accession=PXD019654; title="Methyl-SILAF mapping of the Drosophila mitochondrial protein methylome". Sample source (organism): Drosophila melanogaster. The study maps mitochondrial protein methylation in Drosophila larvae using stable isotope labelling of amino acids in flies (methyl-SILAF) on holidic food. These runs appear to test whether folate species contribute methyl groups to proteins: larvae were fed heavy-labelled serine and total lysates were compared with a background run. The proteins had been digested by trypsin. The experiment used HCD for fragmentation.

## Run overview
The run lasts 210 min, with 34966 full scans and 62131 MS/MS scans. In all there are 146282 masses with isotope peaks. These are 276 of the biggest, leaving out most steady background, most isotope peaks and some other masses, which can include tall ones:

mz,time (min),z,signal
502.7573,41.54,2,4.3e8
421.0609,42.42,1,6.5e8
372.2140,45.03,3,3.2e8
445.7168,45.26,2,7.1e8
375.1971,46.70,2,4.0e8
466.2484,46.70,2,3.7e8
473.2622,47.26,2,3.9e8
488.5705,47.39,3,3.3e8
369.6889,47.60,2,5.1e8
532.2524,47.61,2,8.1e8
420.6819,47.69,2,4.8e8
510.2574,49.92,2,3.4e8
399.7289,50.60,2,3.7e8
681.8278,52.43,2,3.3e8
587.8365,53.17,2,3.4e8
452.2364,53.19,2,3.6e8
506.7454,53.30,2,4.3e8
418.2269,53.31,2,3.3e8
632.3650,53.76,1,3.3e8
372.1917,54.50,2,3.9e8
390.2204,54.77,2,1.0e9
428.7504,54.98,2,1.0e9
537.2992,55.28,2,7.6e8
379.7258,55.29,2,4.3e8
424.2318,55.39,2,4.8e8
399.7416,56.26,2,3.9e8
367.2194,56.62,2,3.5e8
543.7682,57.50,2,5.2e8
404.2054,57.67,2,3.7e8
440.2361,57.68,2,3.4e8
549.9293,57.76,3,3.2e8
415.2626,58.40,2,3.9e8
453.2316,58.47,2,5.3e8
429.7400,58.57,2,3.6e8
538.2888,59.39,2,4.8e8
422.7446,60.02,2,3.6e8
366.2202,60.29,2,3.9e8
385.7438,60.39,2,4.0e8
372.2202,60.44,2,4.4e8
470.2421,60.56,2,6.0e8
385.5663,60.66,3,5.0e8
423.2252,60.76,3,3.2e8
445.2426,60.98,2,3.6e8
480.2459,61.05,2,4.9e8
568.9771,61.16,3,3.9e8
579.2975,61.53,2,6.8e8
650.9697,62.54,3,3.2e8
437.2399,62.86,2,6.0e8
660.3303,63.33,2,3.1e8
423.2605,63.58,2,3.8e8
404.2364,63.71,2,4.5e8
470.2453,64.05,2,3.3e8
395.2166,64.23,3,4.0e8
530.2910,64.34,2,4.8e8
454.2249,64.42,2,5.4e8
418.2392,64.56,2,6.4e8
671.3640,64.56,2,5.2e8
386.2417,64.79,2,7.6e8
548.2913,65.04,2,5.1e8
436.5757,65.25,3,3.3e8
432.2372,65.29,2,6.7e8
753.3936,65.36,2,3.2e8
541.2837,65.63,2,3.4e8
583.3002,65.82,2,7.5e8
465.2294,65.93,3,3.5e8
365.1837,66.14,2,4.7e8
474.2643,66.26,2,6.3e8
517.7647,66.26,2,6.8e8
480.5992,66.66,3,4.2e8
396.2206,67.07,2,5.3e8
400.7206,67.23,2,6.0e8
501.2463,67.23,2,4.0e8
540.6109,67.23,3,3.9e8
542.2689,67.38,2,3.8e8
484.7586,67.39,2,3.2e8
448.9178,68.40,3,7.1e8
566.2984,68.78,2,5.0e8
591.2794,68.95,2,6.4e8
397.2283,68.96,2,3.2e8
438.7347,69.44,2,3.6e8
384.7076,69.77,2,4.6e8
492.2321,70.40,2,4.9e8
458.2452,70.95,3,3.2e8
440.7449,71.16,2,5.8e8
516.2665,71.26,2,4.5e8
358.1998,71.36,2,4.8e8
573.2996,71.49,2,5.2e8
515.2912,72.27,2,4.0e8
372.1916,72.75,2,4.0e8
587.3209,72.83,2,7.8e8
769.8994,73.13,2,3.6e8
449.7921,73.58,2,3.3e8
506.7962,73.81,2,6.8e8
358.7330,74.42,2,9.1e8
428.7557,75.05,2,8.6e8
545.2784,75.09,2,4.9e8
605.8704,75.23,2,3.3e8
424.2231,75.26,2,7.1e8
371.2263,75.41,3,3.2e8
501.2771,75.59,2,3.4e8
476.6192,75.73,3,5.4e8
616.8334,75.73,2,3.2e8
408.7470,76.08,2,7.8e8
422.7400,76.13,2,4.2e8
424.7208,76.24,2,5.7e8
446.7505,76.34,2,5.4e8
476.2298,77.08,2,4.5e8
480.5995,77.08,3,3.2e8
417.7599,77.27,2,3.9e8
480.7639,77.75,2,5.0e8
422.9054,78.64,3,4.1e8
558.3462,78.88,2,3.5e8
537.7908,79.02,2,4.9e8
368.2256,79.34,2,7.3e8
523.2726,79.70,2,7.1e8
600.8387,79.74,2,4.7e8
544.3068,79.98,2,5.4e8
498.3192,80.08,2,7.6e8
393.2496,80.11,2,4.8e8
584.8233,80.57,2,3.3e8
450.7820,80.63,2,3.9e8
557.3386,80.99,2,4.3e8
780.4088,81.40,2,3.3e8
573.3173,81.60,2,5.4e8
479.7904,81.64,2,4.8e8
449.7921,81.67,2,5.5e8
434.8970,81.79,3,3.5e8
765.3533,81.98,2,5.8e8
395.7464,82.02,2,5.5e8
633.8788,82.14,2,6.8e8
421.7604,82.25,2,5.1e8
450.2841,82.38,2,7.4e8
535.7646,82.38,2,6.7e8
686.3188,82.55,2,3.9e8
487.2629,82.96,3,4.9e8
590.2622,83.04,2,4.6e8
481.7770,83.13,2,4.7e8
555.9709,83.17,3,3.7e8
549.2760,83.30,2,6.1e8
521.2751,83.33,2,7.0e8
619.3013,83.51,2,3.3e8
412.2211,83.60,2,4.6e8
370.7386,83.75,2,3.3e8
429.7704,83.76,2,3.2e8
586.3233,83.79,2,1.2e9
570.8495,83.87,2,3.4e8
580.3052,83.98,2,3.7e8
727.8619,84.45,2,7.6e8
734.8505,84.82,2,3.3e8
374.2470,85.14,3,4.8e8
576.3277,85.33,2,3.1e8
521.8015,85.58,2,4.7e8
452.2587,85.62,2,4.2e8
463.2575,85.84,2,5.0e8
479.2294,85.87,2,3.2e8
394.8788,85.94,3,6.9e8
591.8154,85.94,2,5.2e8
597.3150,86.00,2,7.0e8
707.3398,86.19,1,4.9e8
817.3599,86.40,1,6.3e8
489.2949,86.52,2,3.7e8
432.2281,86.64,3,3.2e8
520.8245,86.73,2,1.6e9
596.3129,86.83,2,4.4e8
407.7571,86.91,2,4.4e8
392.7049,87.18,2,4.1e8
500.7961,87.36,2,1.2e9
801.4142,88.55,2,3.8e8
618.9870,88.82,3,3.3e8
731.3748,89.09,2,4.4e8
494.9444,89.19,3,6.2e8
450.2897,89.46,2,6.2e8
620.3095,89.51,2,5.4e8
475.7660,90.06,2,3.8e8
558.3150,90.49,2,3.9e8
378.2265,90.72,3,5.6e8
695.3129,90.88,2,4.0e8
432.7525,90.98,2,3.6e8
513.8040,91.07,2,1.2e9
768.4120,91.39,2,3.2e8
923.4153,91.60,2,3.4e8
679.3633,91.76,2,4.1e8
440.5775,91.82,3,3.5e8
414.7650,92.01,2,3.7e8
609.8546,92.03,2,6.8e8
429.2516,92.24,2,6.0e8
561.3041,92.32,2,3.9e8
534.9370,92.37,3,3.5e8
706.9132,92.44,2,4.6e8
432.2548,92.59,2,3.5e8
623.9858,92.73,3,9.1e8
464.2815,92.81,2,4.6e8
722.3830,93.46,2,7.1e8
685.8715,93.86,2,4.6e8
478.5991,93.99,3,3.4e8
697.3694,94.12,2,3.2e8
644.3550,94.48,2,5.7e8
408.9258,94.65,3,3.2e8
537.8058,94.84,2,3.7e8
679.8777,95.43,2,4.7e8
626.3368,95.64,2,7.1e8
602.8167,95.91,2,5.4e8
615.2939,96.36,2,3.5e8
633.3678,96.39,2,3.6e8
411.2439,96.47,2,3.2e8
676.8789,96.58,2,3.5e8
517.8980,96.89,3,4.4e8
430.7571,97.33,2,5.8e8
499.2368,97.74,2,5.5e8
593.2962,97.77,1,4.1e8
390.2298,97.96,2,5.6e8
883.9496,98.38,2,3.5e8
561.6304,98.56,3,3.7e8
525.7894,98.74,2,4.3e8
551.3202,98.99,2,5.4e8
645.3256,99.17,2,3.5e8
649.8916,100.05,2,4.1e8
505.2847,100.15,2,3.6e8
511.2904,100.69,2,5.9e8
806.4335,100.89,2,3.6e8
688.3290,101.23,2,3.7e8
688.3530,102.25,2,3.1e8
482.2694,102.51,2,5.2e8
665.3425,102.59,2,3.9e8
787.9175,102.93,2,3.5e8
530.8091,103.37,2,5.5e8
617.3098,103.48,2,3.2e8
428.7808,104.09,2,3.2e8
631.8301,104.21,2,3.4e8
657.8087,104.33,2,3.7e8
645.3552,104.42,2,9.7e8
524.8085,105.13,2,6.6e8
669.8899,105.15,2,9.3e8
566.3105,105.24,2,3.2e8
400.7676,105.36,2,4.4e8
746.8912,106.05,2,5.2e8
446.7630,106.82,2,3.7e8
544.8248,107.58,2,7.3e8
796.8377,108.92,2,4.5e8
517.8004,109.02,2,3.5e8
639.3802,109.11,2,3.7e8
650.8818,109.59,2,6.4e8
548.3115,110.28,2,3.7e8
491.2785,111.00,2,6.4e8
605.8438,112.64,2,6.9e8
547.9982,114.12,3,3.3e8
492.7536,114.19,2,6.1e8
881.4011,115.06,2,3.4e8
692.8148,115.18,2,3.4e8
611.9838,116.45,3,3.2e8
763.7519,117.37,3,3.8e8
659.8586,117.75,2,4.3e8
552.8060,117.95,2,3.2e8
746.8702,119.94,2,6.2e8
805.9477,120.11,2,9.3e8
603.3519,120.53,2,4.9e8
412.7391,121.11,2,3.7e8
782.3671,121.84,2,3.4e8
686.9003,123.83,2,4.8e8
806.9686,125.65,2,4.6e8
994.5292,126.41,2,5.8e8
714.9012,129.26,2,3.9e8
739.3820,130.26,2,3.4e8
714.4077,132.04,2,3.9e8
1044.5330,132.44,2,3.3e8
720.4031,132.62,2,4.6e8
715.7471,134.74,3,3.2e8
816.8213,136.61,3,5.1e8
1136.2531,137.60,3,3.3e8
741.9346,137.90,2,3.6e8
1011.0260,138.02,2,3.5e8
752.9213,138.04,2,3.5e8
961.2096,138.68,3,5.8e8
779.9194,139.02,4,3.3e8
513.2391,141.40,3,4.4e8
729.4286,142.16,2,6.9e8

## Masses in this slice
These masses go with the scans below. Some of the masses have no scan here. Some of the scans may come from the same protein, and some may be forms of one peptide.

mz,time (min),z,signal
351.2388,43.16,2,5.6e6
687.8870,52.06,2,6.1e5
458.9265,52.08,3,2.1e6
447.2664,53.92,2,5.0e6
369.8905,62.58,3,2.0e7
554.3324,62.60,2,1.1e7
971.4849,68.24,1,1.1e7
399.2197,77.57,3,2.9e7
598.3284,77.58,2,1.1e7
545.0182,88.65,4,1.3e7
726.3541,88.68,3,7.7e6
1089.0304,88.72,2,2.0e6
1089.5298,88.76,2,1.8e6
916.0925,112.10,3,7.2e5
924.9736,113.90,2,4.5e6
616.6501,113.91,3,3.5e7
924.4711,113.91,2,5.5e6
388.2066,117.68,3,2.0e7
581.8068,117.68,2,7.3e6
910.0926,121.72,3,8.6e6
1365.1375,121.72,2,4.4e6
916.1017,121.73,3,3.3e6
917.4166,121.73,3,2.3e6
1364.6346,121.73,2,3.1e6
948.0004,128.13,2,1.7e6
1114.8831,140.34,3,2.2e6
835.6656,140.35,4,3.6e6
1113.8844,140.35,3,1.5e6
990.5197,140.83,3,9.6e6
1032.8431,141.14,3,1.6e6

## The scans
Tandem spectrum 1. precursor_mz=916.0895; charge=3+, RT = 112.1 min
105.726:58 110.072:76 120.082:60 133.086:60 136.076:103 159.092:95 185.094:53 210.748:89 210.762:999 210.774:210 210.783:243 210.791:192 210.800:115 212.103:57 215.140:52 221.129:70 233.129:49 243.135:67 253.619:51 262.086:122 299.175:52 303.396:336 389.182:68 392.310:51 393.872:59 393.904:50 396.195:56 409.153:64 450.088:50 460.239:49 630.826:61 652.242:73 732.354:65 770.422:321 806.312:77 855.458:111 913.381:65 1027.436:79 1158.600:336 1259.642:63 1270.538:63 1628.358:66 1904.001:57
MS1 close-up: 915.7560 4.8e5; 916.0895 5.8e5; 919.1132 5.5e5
Identified fragments:
770.422,y7
1158.600,y10
1259.642,y11
262.086,b2
409.153,b3
652.242,b5
806.312,b7
389.182,int WTT
120.082,immonium F
136.076,immonium Y
159.092,immonium W
Peptide call: NM(ox)FENPGWTTQYTPYQPEIAQGR as its M+2 isotope
ID confidence: high, 85%
Other possibilities: none found
From: Glycine cleavage system P protein (Gldc, Q9VH09)

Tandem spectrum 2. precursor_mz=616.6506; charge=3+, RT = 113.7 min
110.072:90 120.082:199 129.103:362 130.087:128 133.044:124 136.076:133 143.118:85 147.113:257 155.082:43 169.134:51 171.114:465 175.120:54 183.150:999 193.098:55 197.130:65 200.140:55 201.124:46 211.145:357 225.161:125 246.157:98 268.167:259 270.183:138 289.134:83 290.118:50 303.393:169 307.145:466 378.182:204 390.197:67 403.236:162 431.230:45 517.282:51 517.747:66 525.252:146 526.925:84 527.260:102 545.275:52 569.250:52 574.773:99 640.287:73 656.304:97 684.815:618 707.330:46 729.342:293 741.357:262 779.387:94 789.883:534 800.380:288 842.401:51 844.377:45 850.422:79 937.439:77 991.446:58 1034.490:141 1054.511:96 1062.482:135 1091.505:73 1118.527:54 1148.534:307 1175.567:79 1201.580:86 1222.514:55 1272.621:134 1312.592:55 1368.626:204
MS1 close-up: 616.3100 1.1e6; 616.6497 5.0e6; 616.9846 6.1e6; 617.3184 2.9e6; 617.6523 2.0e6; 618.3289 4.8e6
Identified fragments:
147.113,y1
307.145,y2
378.182,y3
525.252,y4
729.342,y6
800.380,y7
937.439,y8
1034.490,y9
517.747,y9^2
1091.505,y10
1148.534,y11
574.773,y11^2
656.304,y12^2
1368.626,y13
684.815,y13^2
741.357,y14^2
789.883,y15^2
526.925,y15^3
171.114,b2
270.183,b3
129.103,y1-H2O
130.087,y1-NH3
289.134,y2-H2O
290.118,y2-NH3
143.118,a2
155.082,int GP
169.134,int VP-CO
183.150,int PL-CO
197.130,int VP
211.145,int PL
268.167,int PLG
431.230,int PLGY
545.275,int PLGYGG
110.072,immonium H
120.082,immonium F
133.044,immonium C(cam)
136.076,immonium Y
527.260,y15^3 M+1
Peptide call: LGVPLGYGGPHAGFFAC(cam)K
ID confidence: very high, 99%
Other possibilities: none found
From: Glycine cleavage system P protein (Gldc, Q9VH09)

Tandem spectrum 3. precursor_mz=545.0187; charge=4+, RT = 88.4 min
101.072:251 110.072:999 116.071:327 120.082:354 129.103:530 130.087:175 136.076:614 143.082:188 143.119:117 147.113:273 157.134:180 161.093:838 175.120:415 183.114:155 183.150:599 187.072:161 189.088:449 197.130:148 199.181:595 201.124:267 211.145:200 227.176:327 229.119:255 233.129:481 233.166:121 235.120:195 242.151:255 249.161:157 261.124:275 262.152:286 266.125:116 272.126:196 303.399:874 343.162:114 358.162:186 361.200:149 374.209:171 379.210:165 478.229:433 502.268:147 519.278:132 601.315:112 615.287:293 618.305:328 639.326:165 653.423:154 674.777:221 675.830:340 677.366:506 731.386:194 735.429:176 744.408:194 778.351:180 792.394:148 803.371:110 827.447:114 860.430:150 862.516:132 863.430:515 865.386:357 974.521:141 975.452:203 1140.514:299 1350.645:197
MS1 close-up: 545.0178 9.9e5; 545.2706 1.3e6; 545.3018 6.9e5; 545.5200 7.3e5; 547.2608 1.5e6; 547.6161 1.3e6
Identified fragments:
175.120,y1
262.152,y2
478.229,y4
615.287,y5
778.351,y6
865.386,y7
1140.514,y9
1350.645,y11
675.830,y11^2
189.088,b2
519.278,b9^2
161.093,a2
374.209,int PYL
379.210,int LQH
502.268,int PYLQ
639.326,int PYLQH
101.072,immonium Q
110.072,immonium H
120.082,immonium F
136.076,immonium Y
Peptide call: TSPYLQHPIFQSYHSESR
ID confidence: very high, 99%
Other possibilities: none found
From: Glycine cleavage system P protein (Gldc, Q9VH09)
Probable co-eluting peptide: LDEIQEWR (2+), giving b2 229.119, b3 358.162, y2 361.200, y4 618.305, y5 731.386, y6 860.430, y7 975.452

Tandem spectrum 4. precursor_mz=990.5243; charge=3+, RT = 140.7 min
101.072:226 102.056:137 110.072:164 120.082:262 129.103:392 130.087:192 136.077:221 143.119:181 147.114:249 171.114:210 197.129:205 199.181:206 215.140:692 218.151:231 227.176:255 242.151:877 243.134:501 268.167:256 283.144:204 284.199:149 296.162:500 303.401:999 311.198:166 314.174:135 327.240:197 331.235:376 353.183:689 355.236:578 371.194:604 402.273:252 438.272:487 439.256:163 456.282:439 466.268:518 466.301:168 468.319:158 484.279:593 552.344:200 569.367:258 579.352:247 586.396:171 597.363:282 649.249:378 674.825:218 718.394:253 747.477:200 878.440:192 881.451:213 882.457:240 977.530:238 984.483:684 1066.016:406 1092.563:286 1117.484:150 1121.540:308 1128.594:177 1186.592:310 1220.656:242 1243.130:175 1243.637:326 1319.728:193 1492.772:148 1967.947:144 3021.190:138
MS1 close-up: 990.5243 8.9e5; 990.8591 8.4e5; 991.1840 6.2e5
Identified fragments:
147.114,y1
218.151,y2
331.235,y3
402.273,y4
586.396,y6
977.530,y9
1092.563,y10
1220.656,y11
1319.728,y12
878.440,y16^2
984.483,y18^2
1066.016,y19^2
1186.592,y21^2
1243.130,y22^2
243.134,b2
314.174,b3
371.194,b4
484.279,b5
597.363,b6
129.103,y1-H2O
130.087,y1-NH3
456.282,y5-NH3
569.367,y6-NH3
1121.540,y20-NH3^2
296.162,b3-H2O
353.183,b4-H2O
466.268,b5-H2O
579.352,b6-H2O
102.056,a1
215.140,a2
143.119,int GI-CO
171.114,int GI
199.181,int IL-CO
227.176,int IL
242.151,int LQ
284.199,int GIL
355.236,int LLQ
468.319,int ILLQ
649.249,int PDTYGD
101.072,immonium Q
120.082,immonium F
136.077,immonium Y
1243.637,y22^2 M+1
Peptide call: ELAGILLQYPDTYGDVKDFEDIAALAK as its M+1 isotope
ID confidence: high, 90%
Other possibilities: none found
From: Glycine cleavage system P protein (Gldc, Q9VH09)

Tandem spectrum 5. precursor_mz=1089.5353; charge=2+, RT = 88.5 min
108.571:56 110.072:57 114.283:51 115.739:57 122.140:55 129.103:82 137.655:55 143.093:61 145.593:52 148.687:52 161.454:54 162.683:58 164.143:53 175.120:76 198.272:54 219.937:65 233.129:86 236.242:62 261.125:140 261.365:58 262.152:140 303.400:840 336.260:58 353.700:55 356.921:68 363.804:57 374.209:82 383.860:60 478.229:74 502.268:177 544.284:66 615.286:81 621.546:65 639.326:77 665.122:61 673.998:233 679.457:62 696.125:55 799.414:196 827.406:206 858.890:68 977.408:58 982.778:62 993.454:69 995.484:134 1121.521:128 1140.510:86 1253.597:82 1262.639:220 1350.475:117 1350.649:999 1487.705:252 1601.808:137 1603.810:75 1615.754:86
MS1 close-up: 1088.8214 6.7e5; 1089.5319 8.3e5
Identified fragments:
175.120,y1
262.152,y2
478.229,y4
615.286,y5
1140.510,y9
1253.597,y10
1350.649,y11
1487.705,y12
1615.754,y13
827.406,b7
544.284,b5-H2O
799.414,a7
374.209,int PYL
502.268,int PYLQ
639.326,int PYLQH
110.072,immonium H
Peptide call: TSPYLQHPIFQSYHSESR as its M+1 isotope
ID confidence: very high, 99%
Other possibilities: none found
From: Glycine cleavage system P protein (Gldc, Q9VH09)

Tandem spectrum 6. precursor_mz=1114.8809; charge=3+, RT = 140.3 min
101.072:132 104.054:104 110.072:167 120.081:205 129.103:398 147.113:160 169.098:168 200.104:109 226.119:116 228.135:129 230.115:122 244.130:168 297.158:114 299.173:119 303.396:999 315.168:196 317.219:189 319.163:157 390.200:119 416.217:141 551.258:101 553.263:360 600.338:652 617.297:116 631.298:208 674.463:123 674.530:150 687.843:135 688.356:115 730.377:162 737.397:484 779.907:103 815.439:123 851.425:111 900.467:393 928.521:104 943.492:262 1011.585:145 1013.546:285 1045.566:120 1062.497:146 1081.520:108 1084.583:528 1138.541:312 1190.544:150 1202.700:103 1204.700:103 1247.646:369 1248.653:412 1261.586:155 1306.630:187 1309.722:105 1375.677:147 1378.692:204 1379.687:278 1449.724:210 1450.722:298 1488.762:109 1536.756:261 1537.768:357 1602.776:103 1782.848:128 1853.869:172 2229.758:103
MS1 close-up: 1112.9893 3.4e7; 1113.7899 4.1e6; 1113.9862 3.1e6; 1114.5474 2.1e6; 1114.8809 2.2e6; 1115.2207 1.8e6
Identified fragments:
147.113,y1
317.219,y3
600.338,y6
737.397,y7
900.467,y8
1013.546,y9
1084.583,y10
1247.646,y11
1378.692,y12
1449.724,y13
1536.756,y14
1853.869,y17
244.130,b2
315.168,b3
416.217,b4
617.297,b6
730.377,b7
1062.497,b10
1190.544,b11
1261.586,b12
631.298,b12^2
687.843,b13^2
779.907,b15^2
129.103,y1-H2O
226.119,b2-H2O
297.158,b3-H2O
200.104,int AQ
228.135,int NI
101.072,immonium Q
104.054,immonium M
110.072,immonium H
1248.653,y11 M+1
1379.687,y12 M+1
1450.722,y13 M+1
1537.768,y14 M+1
Peptide call: DKATSNIC(cam)TAQALLAN(deam)MSAMYAIYHGPEGLK as its M+2 isotope
ID confidence: high, 90%
Other possibilities: none found
From: Glycine cleavage system P protein (Gldc, Q9VH09)

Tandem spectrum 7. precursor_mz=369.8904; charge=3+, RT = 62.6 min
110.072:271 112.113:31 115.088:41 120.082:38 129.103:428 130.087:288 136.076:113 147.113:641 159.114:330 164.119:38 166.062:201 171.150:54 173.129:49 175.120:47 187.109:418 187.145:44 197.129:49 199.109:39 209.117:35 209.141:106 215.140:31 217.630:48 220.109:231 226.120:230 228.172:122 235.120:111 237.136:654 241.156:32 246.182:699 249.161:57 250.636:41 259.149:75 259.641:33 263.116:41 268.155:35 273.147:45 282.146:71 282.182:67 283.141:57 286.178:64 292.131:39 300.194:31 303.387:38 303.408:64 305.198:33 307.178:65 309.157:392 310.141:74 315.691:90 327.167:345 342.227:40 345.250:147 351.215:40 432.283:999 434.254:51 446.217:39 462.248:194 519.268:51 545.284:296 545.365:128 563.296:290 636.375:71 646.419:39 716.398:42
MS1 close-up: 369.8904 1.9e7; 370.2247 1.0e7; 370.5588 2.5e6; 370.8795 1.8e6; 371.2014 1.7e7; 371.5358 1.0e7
Identified fragments:
147.113,y1
246.182,y2
345.250,y3
173.129,y3^2
432.283,y4
545.365,y5
646.419,y6
237.136,b2
462.248,b4
563.296,b5
129.103,y1-H2O
130.087,y1-NH3
228.172,y2-H2O
545.284,b5-H2O
273.147,b5-H2O^2
209.141,a2
434.254,a4
159.114,int SV-CO
187.109,int SV
187.145,int TL-CO
197.129,int TL-H2O
215.140,int TL
226.120,int PQ
235.120,int HP
282.182,int LSV-H2O
286.178,int SVV
300.194,int LSV
309.157,int PQT-H2O
327.167,int PQT
110.072,immonium H
Peptide call: VHPQTLSVVK
ID confidence: very high, 99%
Other possibilities: none found
From: Glycine cleavage system P protein (Gldc, Q9VH09)

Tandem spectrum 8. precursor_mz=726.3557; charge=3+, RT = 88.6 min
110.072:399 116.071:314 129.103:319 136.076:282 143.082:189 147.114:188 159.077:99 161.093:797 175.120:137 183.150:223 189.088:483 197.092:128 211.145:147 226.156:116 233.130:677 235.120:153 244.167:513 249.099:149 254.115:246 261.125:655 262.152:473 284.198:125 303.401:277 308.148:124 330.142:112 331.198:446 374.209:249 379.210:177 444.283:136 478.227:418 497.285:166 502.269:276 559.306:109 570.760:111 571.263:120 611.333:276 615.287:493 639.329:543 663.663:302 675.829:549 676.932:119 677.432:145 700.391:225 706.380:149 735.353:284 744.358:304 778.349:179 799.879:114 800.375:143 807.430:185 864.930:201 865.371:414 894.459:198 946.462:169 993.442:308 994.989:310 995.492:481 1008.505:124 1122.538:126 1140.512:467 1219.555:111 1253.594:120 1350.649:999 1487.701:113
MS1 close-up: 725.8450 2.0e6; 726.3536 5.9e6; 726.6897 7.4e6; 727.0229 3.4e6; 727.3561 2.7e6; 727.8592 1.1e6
The same neutral mass as scan 3, at another charge and at about the same time. Shared peaks include that scan's y1, y2, y4, y5, y6, y9, y11 and y11^2.
Identified fragments:
175.120,y1
262.152,y2
478.227,y4
615.287,y5
308.148,y5^2
778.349,y6
993.442,y8
1140.512,y9
570.760,y9^2
1253.594,y10
1350.649,y11
675.829,y11^2
1487.701,y12
744.358,y12^2
864.930,y14^2
946.462,y15^2
994.989,y16^2
663.663,y16^3
189.088,b2
735.353,y12-H2O^2
799.879,y13-NH3^2
161.093,a2
183.150,int PI-CO
211.145,int PI
233.130,int PY-CO
235.120,int HP
261.125,int PY
374.209,int PYL
379.210,int LQH
502.269,int PYLQ
639.329,int PYLQH
110.072,immonium H
136.076,immonium Y
571.263,y9^2 M+1
800.375,y13-NH3^2 M+1
995.492,y16^2 M+1
Peptide call: TSPYLQHPIFQSYHSESR
ID confidence: very high, 99%
Other possibilities: none found
From: Glycine cleavage system P protein (Gldc, Q9VH09)

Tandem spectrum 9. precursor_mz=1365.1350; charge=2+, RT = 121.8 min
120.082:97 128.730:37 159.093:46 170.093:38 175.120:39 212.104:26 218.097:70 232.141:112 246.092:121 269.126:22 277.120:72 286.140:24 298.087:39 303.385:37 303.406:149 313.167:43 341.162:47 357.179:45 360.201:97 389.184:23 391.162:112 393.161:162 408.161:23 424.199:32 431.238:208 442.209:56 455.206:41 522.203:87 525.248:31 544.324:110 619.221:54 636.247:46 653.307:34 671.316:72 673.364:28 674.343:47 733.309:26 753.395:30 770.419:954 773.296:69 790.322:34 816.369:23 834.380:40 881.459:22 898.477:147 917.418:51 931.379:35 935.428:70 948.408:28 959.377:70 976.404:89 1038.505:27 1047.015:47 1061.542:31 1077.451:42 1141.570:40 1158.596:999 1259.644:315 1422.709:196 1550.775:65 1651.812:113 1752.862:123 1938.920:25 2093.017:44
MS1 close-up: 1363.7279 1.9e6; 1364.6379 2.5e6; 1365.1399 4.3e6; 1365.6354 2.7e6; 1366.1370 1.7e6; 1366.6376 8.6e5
Identified fragments:
175.120,y1
232.141,y2
360.201,y3
431.238,y4
544.324,y5
673.364,y6
770.419,y7
898.477,y8
1061.542,y9
1158.596,y10
1259.644,y11
1422.709,y12
1550.775,y13
1651.812,y14
1752.862,y15
2093.017,y18
1047.015,y18^2
246.092,b2
393.161,b3
522.203,b4
636.247,b5
790.322,b7
976.404,b8
1077.451,b9
753.395,y7-NH3
881.459,y8-NH3
1141.570,y10-NH3
1038.505,y18-NH3^2
619.221,b5-NH3
773.296,b7-NH3
959.377,b8-NH3
218.097,a2
948.408,a8
212.104,int NP
269.126,int NPG
277.120,int FE
341.162,int PGW
389.184,int WTT
391.162,int FEN
408.161,int MFE
442.209,int PGWT
455.206,int NPGW
671.316,int PGWTTQ
120.082,immonium F
159.093,immonium W
Peptide call: NMFENPGWTTQYTPYQPEIAQGR as its M+1 isotope
ID confidence: very high, 99%
Other possibilities: none found
From: Glycine cleavage system P protein (Gldc, Q9VH09)

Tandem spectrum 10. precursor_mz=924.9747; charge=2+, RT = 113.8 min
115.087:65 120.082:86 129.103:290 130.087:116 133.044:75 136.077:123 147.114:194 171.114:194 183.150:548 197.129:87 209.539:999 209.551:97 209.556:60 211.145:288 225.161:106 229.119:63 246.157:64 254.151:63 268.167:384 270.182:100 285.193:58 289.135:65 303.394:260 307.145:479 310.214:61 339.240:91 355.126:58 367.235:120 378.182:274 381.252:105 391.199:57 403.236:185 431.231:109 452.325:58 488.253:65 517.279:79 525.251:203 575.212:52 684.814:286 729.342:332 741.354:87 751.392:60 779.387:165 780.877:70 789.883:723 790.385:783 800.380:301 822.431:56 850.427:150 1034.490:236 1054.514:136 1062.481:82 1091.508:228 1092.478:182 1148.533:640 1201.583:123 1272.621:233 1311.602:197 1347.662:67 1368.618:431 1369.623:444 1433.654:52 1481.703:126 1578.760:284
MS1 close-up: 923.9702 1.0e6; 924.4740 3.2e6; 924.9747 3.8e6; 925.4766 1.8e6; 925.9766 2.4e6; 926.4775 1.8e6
Identified fragments:
147.114,y1
307.145,y2
378.182,y3
525.251,y4
729.342,y6
800.380,y7
1034.490,y9
1091.508,y10
1148.533,y11
1311.602,y12
1368.618,y13
684.814,y13^2
1481.703,y14
741.354,y14^2
1578.760,y15
789.883,y15^2
171.114,b2
270.182,b3
367.235,b4
129.103,y1-H2O
130.087,y1-NH3
289.135,y2-H2O
339.240,a4
183.150,int PL-CO
197.129,int VP
211.145,int PL
254.151,int GVP
268.167,int PLG
310.214,int VPL
391.199,int LGYG
431.231,int PLGY
488.253,int PLGYG
120.082,immonium F
133.044,immonium C(cam)
136.077,immonium Y
790.385,y15^2 M+1
1369.623,y13 M+1
Peptide call: LGVPLGYGGPHAGFFAC(cam)K as its M+1 isotope
ID confidence: very high, 99%
Other possibilities: none found
From: Glycine cleavage system P protein (Gldc, Q9VH09)

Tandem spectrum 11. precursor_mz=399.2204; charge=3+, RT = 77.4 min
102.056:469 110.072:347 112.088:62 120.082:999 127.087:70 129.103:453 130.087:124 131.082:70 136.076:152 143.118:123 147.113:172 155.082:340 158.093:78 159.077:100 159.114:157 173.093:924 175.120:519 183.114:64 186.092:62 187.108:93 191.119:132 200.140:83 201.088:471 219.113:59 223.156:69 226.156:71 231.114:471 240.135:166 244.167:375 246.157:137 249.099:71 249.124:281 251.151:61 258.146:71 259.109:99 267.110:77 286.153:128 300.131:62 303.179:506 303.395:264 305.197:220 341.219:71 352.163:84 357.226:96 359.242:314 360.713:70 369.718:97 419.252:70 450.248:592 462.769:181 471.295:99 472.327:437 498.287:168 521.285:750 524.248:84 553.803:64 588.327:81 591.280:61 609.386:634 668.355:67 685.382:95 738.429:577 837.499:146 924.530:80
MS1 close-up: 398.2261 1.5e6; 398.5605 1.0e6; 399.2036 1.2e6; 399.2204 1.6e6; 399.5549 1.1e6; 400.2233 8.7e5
Identified fragments:
175.120,y1
246.157,y2
359.242,y3
472.327,y4
609.386,y5
305.197,y5^2
738.429,y6
369.718,y6^2
837.499,y7
419.252,y7^2
924.530,y8
462.769,y8^2
498.287,y9^2
201.088,b2
158.093,y1-NH3
360.713,y6-H2O^2
553.803,y10-H2O^2
173.093,a2
240.135,int ASV-H2O
258.146,int ASV
102.056,immonium E
110.072,immonium H
112.088,immonium R-NH3
Peptide call: AEASVEHILAR
ID confidence: very high, 99%
Other possibilities: none found
From: Glycine cleavage system P protein (Gldc, Q9VH09)

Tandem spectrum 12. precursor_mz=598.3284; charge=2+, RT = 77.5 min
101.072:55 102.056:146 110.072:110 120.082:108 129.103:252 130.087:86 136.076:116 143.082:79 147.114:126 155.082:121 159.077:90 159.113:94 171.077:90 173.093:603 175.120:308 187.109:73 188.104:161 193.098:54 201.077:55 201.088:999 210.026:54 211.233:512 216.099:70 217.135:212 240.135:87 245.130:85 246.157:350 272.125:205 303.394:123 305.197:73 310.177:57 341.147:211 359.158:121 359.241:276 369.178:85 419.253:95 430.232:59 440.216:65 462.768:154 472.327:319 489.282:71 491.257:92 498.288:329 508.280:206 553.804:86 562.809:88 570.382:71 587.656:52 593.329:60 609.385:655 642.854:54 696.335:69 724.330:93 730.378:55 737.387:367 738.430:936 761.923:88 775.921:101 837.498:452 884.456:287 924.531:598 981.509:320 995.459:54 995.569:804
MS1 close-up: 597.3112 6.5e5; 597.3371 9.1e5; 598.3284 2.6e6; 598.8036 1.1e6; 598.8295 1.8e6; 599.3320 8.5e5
Same neutral mass as scan 11, at another charge and at about the same time. Recurring here: scan 11's y5, y5^2, y6, y7, y7^2, y8, y8^2 and y9^2.
Identified fragments:
175.120,y1
246.157,y2
359.241,y3
472.327,y4
609.385,y5
305.197,y5^2
738.430,y6
837.498,y7
419.253,y7^2
924.531,y8
462.768,y8^2
995.569,y9
498.288,y9^2
562.809,y10^2
201.088,b2
272.125,b3
359.158,b4
724.330,b7
489.282,y9-H2O^2
553.804,y10-H2O^2
341.147,b4-H2O
440.216,b5-H2O
173.093,a2
696.335,a7
159.077,int AS
159.113,int SV-CO
187.109,int SV
102.056,immonium E
110.072,immonium H
Peptide call: AEASVEHILAR
ID confidence: very high, 99%
Other possibilities: none found
From: Glycine cleavage system P protein (Gldc, Q9VH09)
Probable co-eluting peptide: NTPFGATPTYK (2+), giving y1 147.114, b2 216.099, y2 310.177, y4 508.280, y7 737.387, y8 884.456, y9 981.509

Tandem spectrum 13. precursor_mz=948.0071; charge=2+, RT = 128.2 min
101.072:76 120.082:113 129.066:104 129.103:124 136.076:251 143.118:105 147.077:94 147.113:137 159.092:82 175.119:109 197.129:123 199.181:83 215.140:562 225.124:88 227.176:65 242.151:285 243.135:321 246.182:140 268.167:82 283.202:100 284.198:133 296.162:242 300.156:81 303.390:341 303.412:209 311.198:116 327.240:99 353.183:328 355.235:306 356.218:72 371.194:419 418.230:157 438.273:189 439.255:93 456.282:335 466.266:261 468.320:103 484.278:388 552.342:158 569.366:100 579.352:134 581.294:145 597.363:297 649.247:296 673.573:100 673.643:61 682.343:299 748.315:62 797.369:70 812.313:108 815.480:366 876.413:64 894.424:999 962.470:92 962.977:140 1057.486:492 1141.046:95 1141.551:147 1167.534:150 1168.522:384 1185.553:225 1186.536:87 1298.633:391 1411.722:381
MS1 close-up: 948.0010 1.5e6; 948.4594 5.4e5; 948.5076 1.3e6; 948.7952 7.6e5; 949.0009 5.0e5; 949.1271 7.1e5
Identified fragments:
147.113,y1
246.182,y2
418.230,y4
581.294,y5
682.343,y6
797.369,y7
894.424,y8
1057.486,y9
1185.553,y10
1298.633,y11
1411.722,y12
243.135,b2
371.194,b4
484.278,b5
597.363,b6
129.103,y1-H2O
876.413,y8-H2O
1167.534,y10-H2O
1168.522,y10-NH3
225.124,b2-H2O
296.162,b3-H2O
353.183,b4-H2O
466.266,b5-H2O
579.352,b6-H2O
215.140,a2
456.282,a5
569.366,a6
129.066,int AG
199.181,int IL-CO
227.176,int IL
242.151,int LQ
284.198,int GIL
355.235,int LLQ
468.320,int ILLQ
649.247,int PDTYGD
101.072,immonium Q
136.076,immonium Y
Peptide call: ELAGILLQYPDTYGDVK
ID confidence: high, 90%
Other possibilities: none found
From: Glycine cleavage system P protein (Gldc, Q9VH09)

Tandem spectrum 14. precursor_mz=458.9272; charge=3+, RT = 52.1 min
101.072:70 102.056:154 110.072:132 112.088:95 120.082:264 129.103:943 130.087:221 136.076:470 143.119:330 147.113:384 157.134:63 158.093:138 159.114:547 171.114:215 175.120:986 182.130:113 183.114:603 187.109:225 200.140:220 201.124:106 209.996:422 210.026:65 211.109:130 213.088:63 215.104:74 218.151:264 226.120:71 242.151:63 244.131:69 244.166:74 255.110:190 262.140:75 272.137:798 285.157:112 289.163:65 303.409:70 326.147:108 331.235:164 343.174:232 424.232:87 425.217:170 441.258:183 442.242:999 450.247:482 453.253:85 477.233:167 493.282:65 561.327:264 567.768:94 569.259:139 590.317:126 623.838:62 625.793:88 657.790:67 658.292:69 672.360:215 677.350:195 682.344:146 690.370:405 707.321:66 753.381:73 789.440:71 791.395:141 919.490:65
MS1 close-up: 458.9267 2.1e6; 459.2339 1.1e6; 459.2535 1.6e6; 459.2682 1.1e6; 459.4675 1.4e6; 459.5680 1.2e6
Identified fragments:
147.113,y1
477.233,y4
590.317,y5
677.350,y6
791.395,y7
919.490,y8
623.838,y11^2
244.131,b2
129.103,y1-H2O
130.087,y1-NH3
226.120,b2-H2O
441.258,b8-NH3^2
453.253,parent-NH3^3
102.056,immonium E
Peptide call: KDVLKNSIENSK
ID confidence: high, 90%
Other possibilities: none found
From: Glycine cleavage system P protein (Gldc, Q9VH09)

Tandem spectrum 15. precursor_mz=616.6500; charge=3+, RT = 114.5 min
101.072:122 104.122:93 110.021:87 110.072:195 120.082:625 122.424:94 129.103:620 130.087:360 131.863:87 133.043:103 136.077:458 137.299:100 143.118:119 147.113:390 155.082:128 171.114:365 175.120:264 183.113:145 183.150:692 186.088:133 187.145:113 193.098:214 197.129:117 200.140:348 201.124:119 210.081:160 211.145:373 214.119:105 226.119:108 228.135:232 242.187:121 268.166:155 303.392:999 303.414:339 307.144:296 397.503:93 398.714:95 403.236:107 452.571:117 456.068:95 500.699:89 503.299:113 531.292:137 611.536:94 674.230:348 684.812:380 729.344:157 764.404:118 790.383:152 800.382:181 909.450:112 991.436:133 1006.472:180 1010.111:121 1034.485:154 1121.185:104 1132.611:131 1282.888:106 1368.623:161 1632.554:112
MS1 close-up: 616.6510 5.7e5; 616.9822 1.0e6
The same precursor as scan 2. Shared peaks include scan 2's b2, y1, y2, y6, y7, y9, y13 and y13^2.
Identified fragments:
147.113,y1
307.144,y2
729.344,y6
800.382,y7
1034.485,y9
1368.623,y13
684.812,y13^2
171.114,b2
129.103,y1-H2O
130.087,y1-NH3
143.118,a2
242.187,a3
268.166,int PLG
110.072,immonium H
120.082,immonium F
133.043,immonium C(cam)
136.077,immonium Y
Peptide call: LGVPLGYGGPHAGFFAC(cam)K
ID confidence: high, 90%
Other possibilities: none found
From: Glycine cleavage system P protein (Gldc, Q9VH09)

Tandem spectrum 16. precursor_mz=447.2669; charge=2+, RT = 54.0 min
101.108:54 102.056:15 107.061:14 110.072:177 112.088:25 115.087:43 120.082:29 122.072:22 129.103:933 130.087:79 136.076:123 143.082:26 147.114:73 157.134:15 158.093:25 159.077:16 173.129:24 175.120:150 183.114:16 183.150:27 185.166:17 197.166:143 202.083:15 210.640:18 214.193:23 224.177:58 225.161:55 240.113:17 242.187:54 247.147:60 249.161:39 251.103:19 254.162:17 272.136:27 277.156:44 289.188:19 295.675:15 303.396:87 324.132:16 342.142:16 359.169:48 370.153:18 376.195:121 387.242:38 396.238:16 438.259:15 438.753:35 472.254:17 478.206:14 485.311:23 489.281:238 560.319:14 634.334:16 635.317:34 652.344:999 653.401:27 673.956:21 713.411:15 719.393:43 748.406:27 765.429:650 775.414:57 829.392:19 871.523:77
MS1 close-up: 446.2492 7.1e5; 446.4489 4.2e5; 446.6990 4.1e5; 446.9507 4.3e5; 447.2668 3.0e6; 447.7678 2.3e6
Identified fragments:
175.120,y1
376.195,y3
489.281,y4
652.344,y5
765.429,y6
242.187,b2
158.093,y1-NH3
272.136,y2-NH3
359.169,y3-NH3
472.254,y4-NH3
634.334,y5-H2O
635.317,y5-NH3
748.406,y6-NH3
224.177,b2-H2O
225.161,b2-NH3
387.242,b3-H2O
101.108,a1
214.193,a2
438.259,parent-H2O^2
438.753,parent-NH3^2
202.083,int SN
249.161,int LY-CO
277.156,int LY
112.088,immonium R-NH3
136.076,immonium Y
Peptide call: KLYLSNR
ID confidence: very high, 99%
Other possibilities: none found
From: Glycine cleavage system P protein (Gldc, Q9VH09)

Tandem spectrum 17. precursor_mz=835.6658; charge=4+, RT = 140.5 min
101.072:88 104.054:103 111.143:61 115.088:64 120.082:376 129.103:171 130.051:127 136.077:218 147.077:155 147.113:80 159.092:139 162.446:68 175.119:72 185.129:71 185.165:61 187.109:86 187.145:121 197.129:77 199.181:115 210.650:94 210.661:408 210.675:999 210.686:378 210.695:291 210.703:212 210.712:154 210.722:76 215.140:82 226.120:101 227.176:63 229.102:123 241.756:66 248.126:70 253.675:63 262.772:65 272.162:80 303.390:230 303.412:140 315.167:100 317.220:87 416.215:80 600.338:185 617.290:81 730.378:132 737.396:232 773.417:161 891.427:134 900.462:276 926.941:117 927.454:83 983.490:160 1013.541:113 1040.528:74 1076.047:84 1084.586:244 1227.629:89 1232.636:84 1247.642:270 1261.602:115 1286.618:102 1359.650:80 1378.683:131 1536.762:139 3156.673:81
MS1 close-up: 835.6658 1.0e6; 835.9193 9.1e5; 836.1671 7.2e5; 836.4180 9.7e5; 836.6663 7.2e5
Identified fragments:
147.113,y1
317.220,y3
272.162,y5^2
600.338,y6
737.396,y7
900.462,y8
1013.541,y9
1084.586,y10
1247.642,y11
1378.683,y12
1536.762,y14
891.427,y16^2
926.941,y17^2
983.490,y18^2
315.167,b3
416.215,b4
617.290,b6
730.378,b7
1261.602,b12
129.103,y1-H2O
226.120,b2-H2O
101.072,immonium Q
104.054,immonium M
136.077,immonium Y
Peptide call: DKATSNIC(cam)TAQALLANMSAMYAIYHGPEGLK
ID confidence: very high, 99%
Other possibilities: none found
From: Glycine cleavage system P protein (Gldc, Q9VH09)

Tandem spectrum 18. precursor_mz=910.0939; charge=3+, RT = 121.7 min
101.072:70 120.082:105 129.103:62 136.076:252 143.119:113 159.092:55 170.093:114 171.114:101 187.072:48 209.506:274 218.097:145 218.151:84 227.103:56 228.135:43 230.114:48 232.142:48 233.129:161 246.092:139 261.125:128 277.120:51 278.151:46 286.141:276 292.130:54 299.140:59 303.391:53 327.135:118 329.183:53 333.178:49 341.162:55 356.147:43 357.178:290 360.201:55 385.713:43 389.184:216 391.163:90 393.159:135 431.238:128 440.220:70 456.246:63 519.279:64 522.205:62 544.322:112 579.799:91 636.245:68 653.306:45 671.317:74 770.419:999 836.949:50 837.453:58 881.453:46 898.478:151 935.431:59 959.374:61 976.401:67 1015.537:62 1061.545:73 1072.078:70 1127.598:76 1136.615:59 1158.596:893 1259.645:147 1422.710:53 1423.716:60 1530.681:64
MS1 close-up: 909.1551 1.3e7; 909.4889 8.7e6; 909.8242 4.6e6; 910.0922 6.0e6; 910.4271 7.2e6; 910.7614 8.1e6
Identified fragments:
232.142,y2
360.201,y3
431.238,y4
544.322,y5
770.419,y7
385.713,y7^2
898.478,y8
1061.545,y9
1158.596,y10
579.799,y10^2
1259.645,y11
1422.710,y12
246.092,b2
393.159,b3
522.205,b4
636.245,b5
976.401,b8
881.453,y8-NH3
959.374,b8-NH3
218.097,a2
227.103,int PE
230.114,int TQ
233.129,int PY-CO
261.125,int PY
277.120,int FE
292.130,int QY
341.162,int PGW
389.184,int WTT
391.163,int FEN
671.317,int PGWTTQ
101.072,immonium Q
120.082,immonium F
136.076,immonium Y
159.092,immonium W
1423.716,y12 M+1
Peptide call: NMFENPGWTTQYTPYQPEIAQGR
ID confidence: very high, 99%
Other possibilities: none found
From: Glycine cleavage system P protein (Gldc, Q9VH09)

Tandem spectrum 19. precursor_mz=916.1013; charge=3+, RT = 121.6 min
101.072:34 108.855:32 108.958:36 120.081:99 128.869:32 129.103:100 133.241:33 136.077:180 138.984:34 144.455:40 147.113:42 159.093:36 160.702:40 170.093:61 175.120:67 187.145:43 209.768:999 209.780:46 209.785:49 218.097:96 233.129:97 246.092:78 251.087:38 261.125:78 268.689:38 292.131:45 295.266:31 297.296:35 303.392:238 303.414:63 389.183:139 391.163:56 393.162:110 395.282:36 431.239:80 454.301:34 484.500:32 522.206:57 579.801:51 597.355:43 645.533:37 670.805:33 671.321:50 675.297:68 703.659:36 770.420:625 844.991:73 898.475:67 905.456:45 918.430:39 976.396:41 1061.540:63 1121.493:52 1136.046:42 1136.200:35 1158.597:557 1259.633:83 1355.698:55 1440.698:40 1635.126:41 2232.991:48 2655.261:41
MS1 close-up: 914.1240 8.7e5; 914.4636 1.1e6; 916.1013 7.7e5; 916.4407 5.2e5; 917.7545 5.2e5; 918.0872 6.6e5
Identified fragments:
175.120,y1
431.239,y4
770.420,y7
898.475,y8
1061.540,y9
1158.597,y10
579.801,y10^2
1259.633,y11
246.092,b2
393.162,b3
522.206,b4
218.097,a2
389.183,int PYQ
391.163,int FEN
101.072,immonium Q
120.081,immonium F
136.077,immonium Y
159.093,immonium W
Peptide call: NMFENPGW(ox)TTQYTPYQPEIAQGR as its M+2 isotope
ID confidence: moderate, 70%
Other possibilities: NMFENP(ox)GWTTQYTPYQPEIAQGR as its M+2 isotope, very low, 20%
From: Glycine cleavage system P protein (Gldc, Q9VH09)

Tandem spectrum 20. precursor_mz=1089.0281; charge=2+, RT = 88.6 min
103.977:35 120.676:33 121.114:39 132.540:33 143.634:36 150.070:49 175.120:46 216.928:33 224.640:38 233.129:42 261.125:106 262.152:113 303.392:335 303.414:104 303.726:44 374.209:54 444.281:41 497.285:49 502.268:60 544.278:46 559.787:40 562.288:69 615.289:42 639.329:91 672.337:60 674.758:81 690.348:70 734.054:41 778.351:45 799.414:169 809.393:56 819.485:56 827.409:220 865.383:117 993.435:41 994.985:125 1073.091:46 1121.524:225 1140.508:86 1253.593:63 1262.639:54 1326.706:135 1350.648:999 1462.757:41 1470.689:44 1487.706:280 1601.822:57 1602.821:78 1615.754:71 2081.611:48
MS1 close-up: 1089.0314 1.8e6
The same neutral mass as scan 8, in a different charge state and at about the same time. The peaks in common include scan 8's y5, y6, y8, y9, y10, y11, y12 and y16^2.
Identified fragments:
175.120,y1
262.152,y2
615.289,y5
778.351,y6
865.383,y7
993.435,y8
1140.508,y9
1253.593,y10
1350.648,y11
1487.706,y12
1615.754,y13
994.985,y16^2
562.288,b5
690.348,b6
827.409,b7
1470.689,y12-NH3
544.278,b5-H2O
672.337,b6-H2O
809.393,b7-H2O
799.414,a7
233.129,int PY-CO
261.125,int PY
374.209,int PYL
502.268,int PYLQ
639.329,int PYLQH
Peptide call: TSPYLQHPIFQSYHSESR
ID confidence: very high, 99%
Other possibilities: none found
From: Glycine cleavage system P protein (Gldc, Q9VH09)

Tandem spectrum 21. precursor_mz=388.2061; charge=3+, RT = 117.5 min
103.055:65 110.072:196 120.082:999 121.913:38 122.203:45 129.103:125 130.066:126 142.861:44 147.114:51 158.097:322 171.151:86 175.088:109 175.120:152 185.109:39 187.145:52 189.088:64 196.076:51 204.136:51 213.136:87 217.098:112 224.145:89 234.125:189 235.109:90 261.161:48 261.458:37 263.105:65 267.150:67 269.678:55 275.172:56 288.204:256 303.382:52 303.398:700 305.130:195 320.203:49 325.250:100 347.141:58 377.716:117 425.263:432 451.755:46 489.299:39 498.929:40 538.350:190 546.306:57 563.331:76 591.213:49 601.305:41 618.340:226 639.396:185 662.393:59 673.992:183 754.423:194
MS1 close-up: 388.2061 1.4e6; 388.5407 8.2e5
Identified fragments:
175.120,y1
288.204,y2
425.263,y3
213.136,y3^2
538.350,y4
269.678,y4^2
639.396,y5
320.203,y5^2
754.423,y6
377.716,y6^2
261.161,y4-NH3^2
234.125,a2
235.109,int FD-CO
263.105,int FD
110.072,immonium H
120.082,immonium F
Peptide call: NFFDTLHIR
ID confidence: very high, 99%
Other possibilities: none found
From: Glycine cleavage system P protein (Gldc, Q9VH09)

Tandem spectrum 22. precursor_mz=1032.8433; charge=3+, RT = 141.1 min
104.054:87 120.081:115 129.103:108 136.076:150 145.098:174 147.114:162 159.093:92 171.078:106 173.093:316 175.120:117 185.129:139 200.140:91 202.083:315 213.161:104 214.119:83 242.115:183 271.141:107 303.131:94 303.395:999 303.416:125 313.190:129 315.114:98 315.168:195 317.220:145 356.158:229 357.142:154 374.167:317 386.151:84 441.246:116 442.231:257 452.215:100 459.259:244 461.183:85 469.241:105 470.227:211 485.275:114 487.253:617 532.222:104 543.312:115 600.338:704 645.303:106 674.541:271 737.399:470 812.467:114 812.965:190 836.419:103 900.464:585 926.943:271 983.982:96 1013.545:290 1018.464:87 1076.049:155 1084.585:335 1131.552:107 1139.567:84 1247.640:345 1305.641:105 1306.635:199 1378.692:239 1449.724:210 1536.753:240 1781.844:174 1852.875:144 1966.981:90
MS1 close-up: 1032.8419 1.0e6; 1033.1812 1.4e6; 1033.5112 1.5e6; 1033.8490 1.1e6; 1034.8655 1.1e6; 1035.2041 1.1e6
Against scan 17, this peptide measures about 243.13 Da lighter. Shared peaks include scan 17's y7, y8, y9, y10, y11, y12, y14 and y17^2. Shifted by that mass: scan 17's b4 to 173.093 (b2 here), b6 to 374.167 (b4 here), b7 to 487.253 (b5 here), b12 to 1018.464 (b10 here).
Identified fragments:
147.114,y1
317.220,y3
543.312,y5
600.338,y6
737.399,y7
900.464,y8
1013.545,y9
1084.585,y10
1247.640,y11
1378.692,y12
1449.724,y13
1536.753,y14
1781.844,y16
1852.875,y17
926.943,y17^2
1139.567,y21^2
1305.641,y24^2
173.093,b2
374.167,b4
487.253,b5
1018.464,b10
1131.552,b11
129.103,y1-H2O
242.115,b3-H2O
356.158,b4-H2O
357.142,b4-NH3
469.241,b5-H2O
470.227,b5-NH3
145.098,a2
459.259,a5
185.129,int AL
202.083,int SN
271.141,int AQA
303.131,int TSN
313.190,int QAL
315.168,int SNI
461.183,int C(cam)TAQ
104.054,immonium M
136.076,immonium Y
Peptide call: ATSNIC(cam)TAQALLANMSAMYAIYHGPEGLK
ID confidence: very high, 99%
Other possibilities: none found
From: Glycine cleavage system P protein (Gldc, Q9VH09)

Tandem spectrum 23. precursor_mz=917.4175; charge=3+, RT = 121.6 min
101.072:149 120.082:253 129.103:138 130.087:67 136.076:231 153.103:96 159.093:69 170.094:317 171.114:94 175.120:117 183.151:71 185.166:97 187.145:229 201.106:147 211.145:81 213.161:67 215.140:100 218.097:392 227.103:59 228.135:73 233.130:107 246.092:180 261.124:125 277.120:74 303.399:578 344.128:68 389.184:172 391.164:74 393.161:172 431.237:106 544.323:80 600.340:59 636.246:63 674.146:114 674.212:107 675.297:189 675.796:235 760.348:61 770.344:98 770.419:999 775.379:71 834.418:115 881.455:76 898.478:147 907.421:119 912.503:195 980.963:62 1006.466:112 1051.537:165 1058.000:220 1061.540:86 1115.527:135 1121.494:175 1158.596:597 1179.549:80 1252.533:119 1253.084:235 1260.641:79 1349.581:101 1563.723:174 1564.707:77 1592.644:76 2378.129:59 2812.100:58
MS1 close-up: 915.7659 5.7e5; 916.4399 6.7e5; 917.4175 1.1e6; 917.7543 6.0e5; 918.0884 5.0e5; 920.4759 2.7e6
Identified fragments: no ion series assigned
Peptide call: no confident match

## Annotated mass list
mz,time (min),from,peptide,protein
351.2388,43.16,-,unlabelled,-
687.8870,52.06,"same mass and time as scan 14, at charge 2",KDVLKNSIENSK,Gldc
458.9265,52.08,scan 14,KDVLKNSIENSK,Gldc
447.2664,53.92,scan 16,KLYLSNR,Gldc
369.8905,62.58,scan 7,VHPQTLSVVK,Gldc
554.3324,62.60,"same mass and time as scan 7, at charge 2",VHPQTLSVVK,Gldc
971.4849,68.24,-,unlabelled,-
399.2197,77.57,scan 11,AEASVEHILAR,Gldc
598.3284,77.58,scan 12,AEASVEHILAR,Gldc
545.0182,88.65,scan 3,TSPYLQHPIFQSYHSESR,Gldc
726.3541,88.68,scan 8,TSPYLQHPIFQSYHSESR,Gldc
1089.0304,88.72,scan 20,TSPYLQHPIFQSYHSESR,Gldc
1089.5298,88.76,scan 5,TSPYLQHPIFQSYHSESR as its M+1 isotope,Gldc
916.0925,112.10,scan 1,NM(ox)FENPGWTTQYTPYQPEIAQGR as its M+2 isotope,Gldc
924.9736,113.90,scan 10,LGVPLGYGGPHAGFFAC(cam)K as its M+1 isotope,Gldc
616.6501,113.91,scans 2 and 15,LGVPLGYGGPHAGFFAC(cam)K,Gldc
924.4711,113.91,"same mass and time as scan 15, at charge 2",LGVPLGYGGPHAGFFAC(cam)K,Gldc
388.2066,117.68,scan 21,NFFDTLHIR,Gldc
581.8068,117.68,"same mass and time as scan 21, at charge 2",NFFDTLHIR,Gldc
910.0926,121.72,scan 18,NMFENPGWTTQYTPYQPEIAQGR,Gldc
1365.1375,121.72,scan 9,NMFENPGWTTQYTPYQPEIAQGR as its M+1 isotope,Gldc
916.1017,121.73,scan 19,NMFENPGW(ox)TTQYTPYQPEIAQGR as its M+2 isotope (site uncertain),Gldc
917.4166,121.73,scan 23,unlabelled,-
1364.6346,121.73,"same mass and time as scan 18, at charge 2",NMFENPGWTTQYTPYQPEIAQGR,Gldc
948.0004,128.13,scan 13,ELAGILLQYPDTYGDVK,Gldc
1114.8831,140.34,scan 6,DKATSNIC(cam)TAQALLAN(deam)MSAMYAIYHGPEGLK as its M+2 isotope,Gldc
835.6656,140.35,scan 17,DKATSNIC(cam)TAQALLANMSAMYAIYHGPEGLK,Gldc
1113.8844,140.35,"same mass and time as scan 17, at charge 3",DKATSNIC(cam)TAQALLANMSAMYAIYHGPEGLK,Gldc
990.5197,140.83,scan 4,ELAGILLQYPDTYGDVKDFEDIAALAK as its M+1 isotope,Gldc
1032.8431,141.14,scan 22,ATSNIC(cam)TAQALLANMSAMYAIYHGPEGLK,Gldc

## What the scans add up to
- Scans 1, 2, 3, 4, 5, 6, 7, 8, 9, 10, 11, 12, 13, 14, 15, 16, 17, 18, 19, 20, 21 and 22: 12 peptides of Glycine cleavage system P protein (Gldc, Q9VH09). These scans cover residues 124-146, 192-208, 232-258, 294-311, 349-379, 407-415, 466-488 and 492-509 of its 985 residues.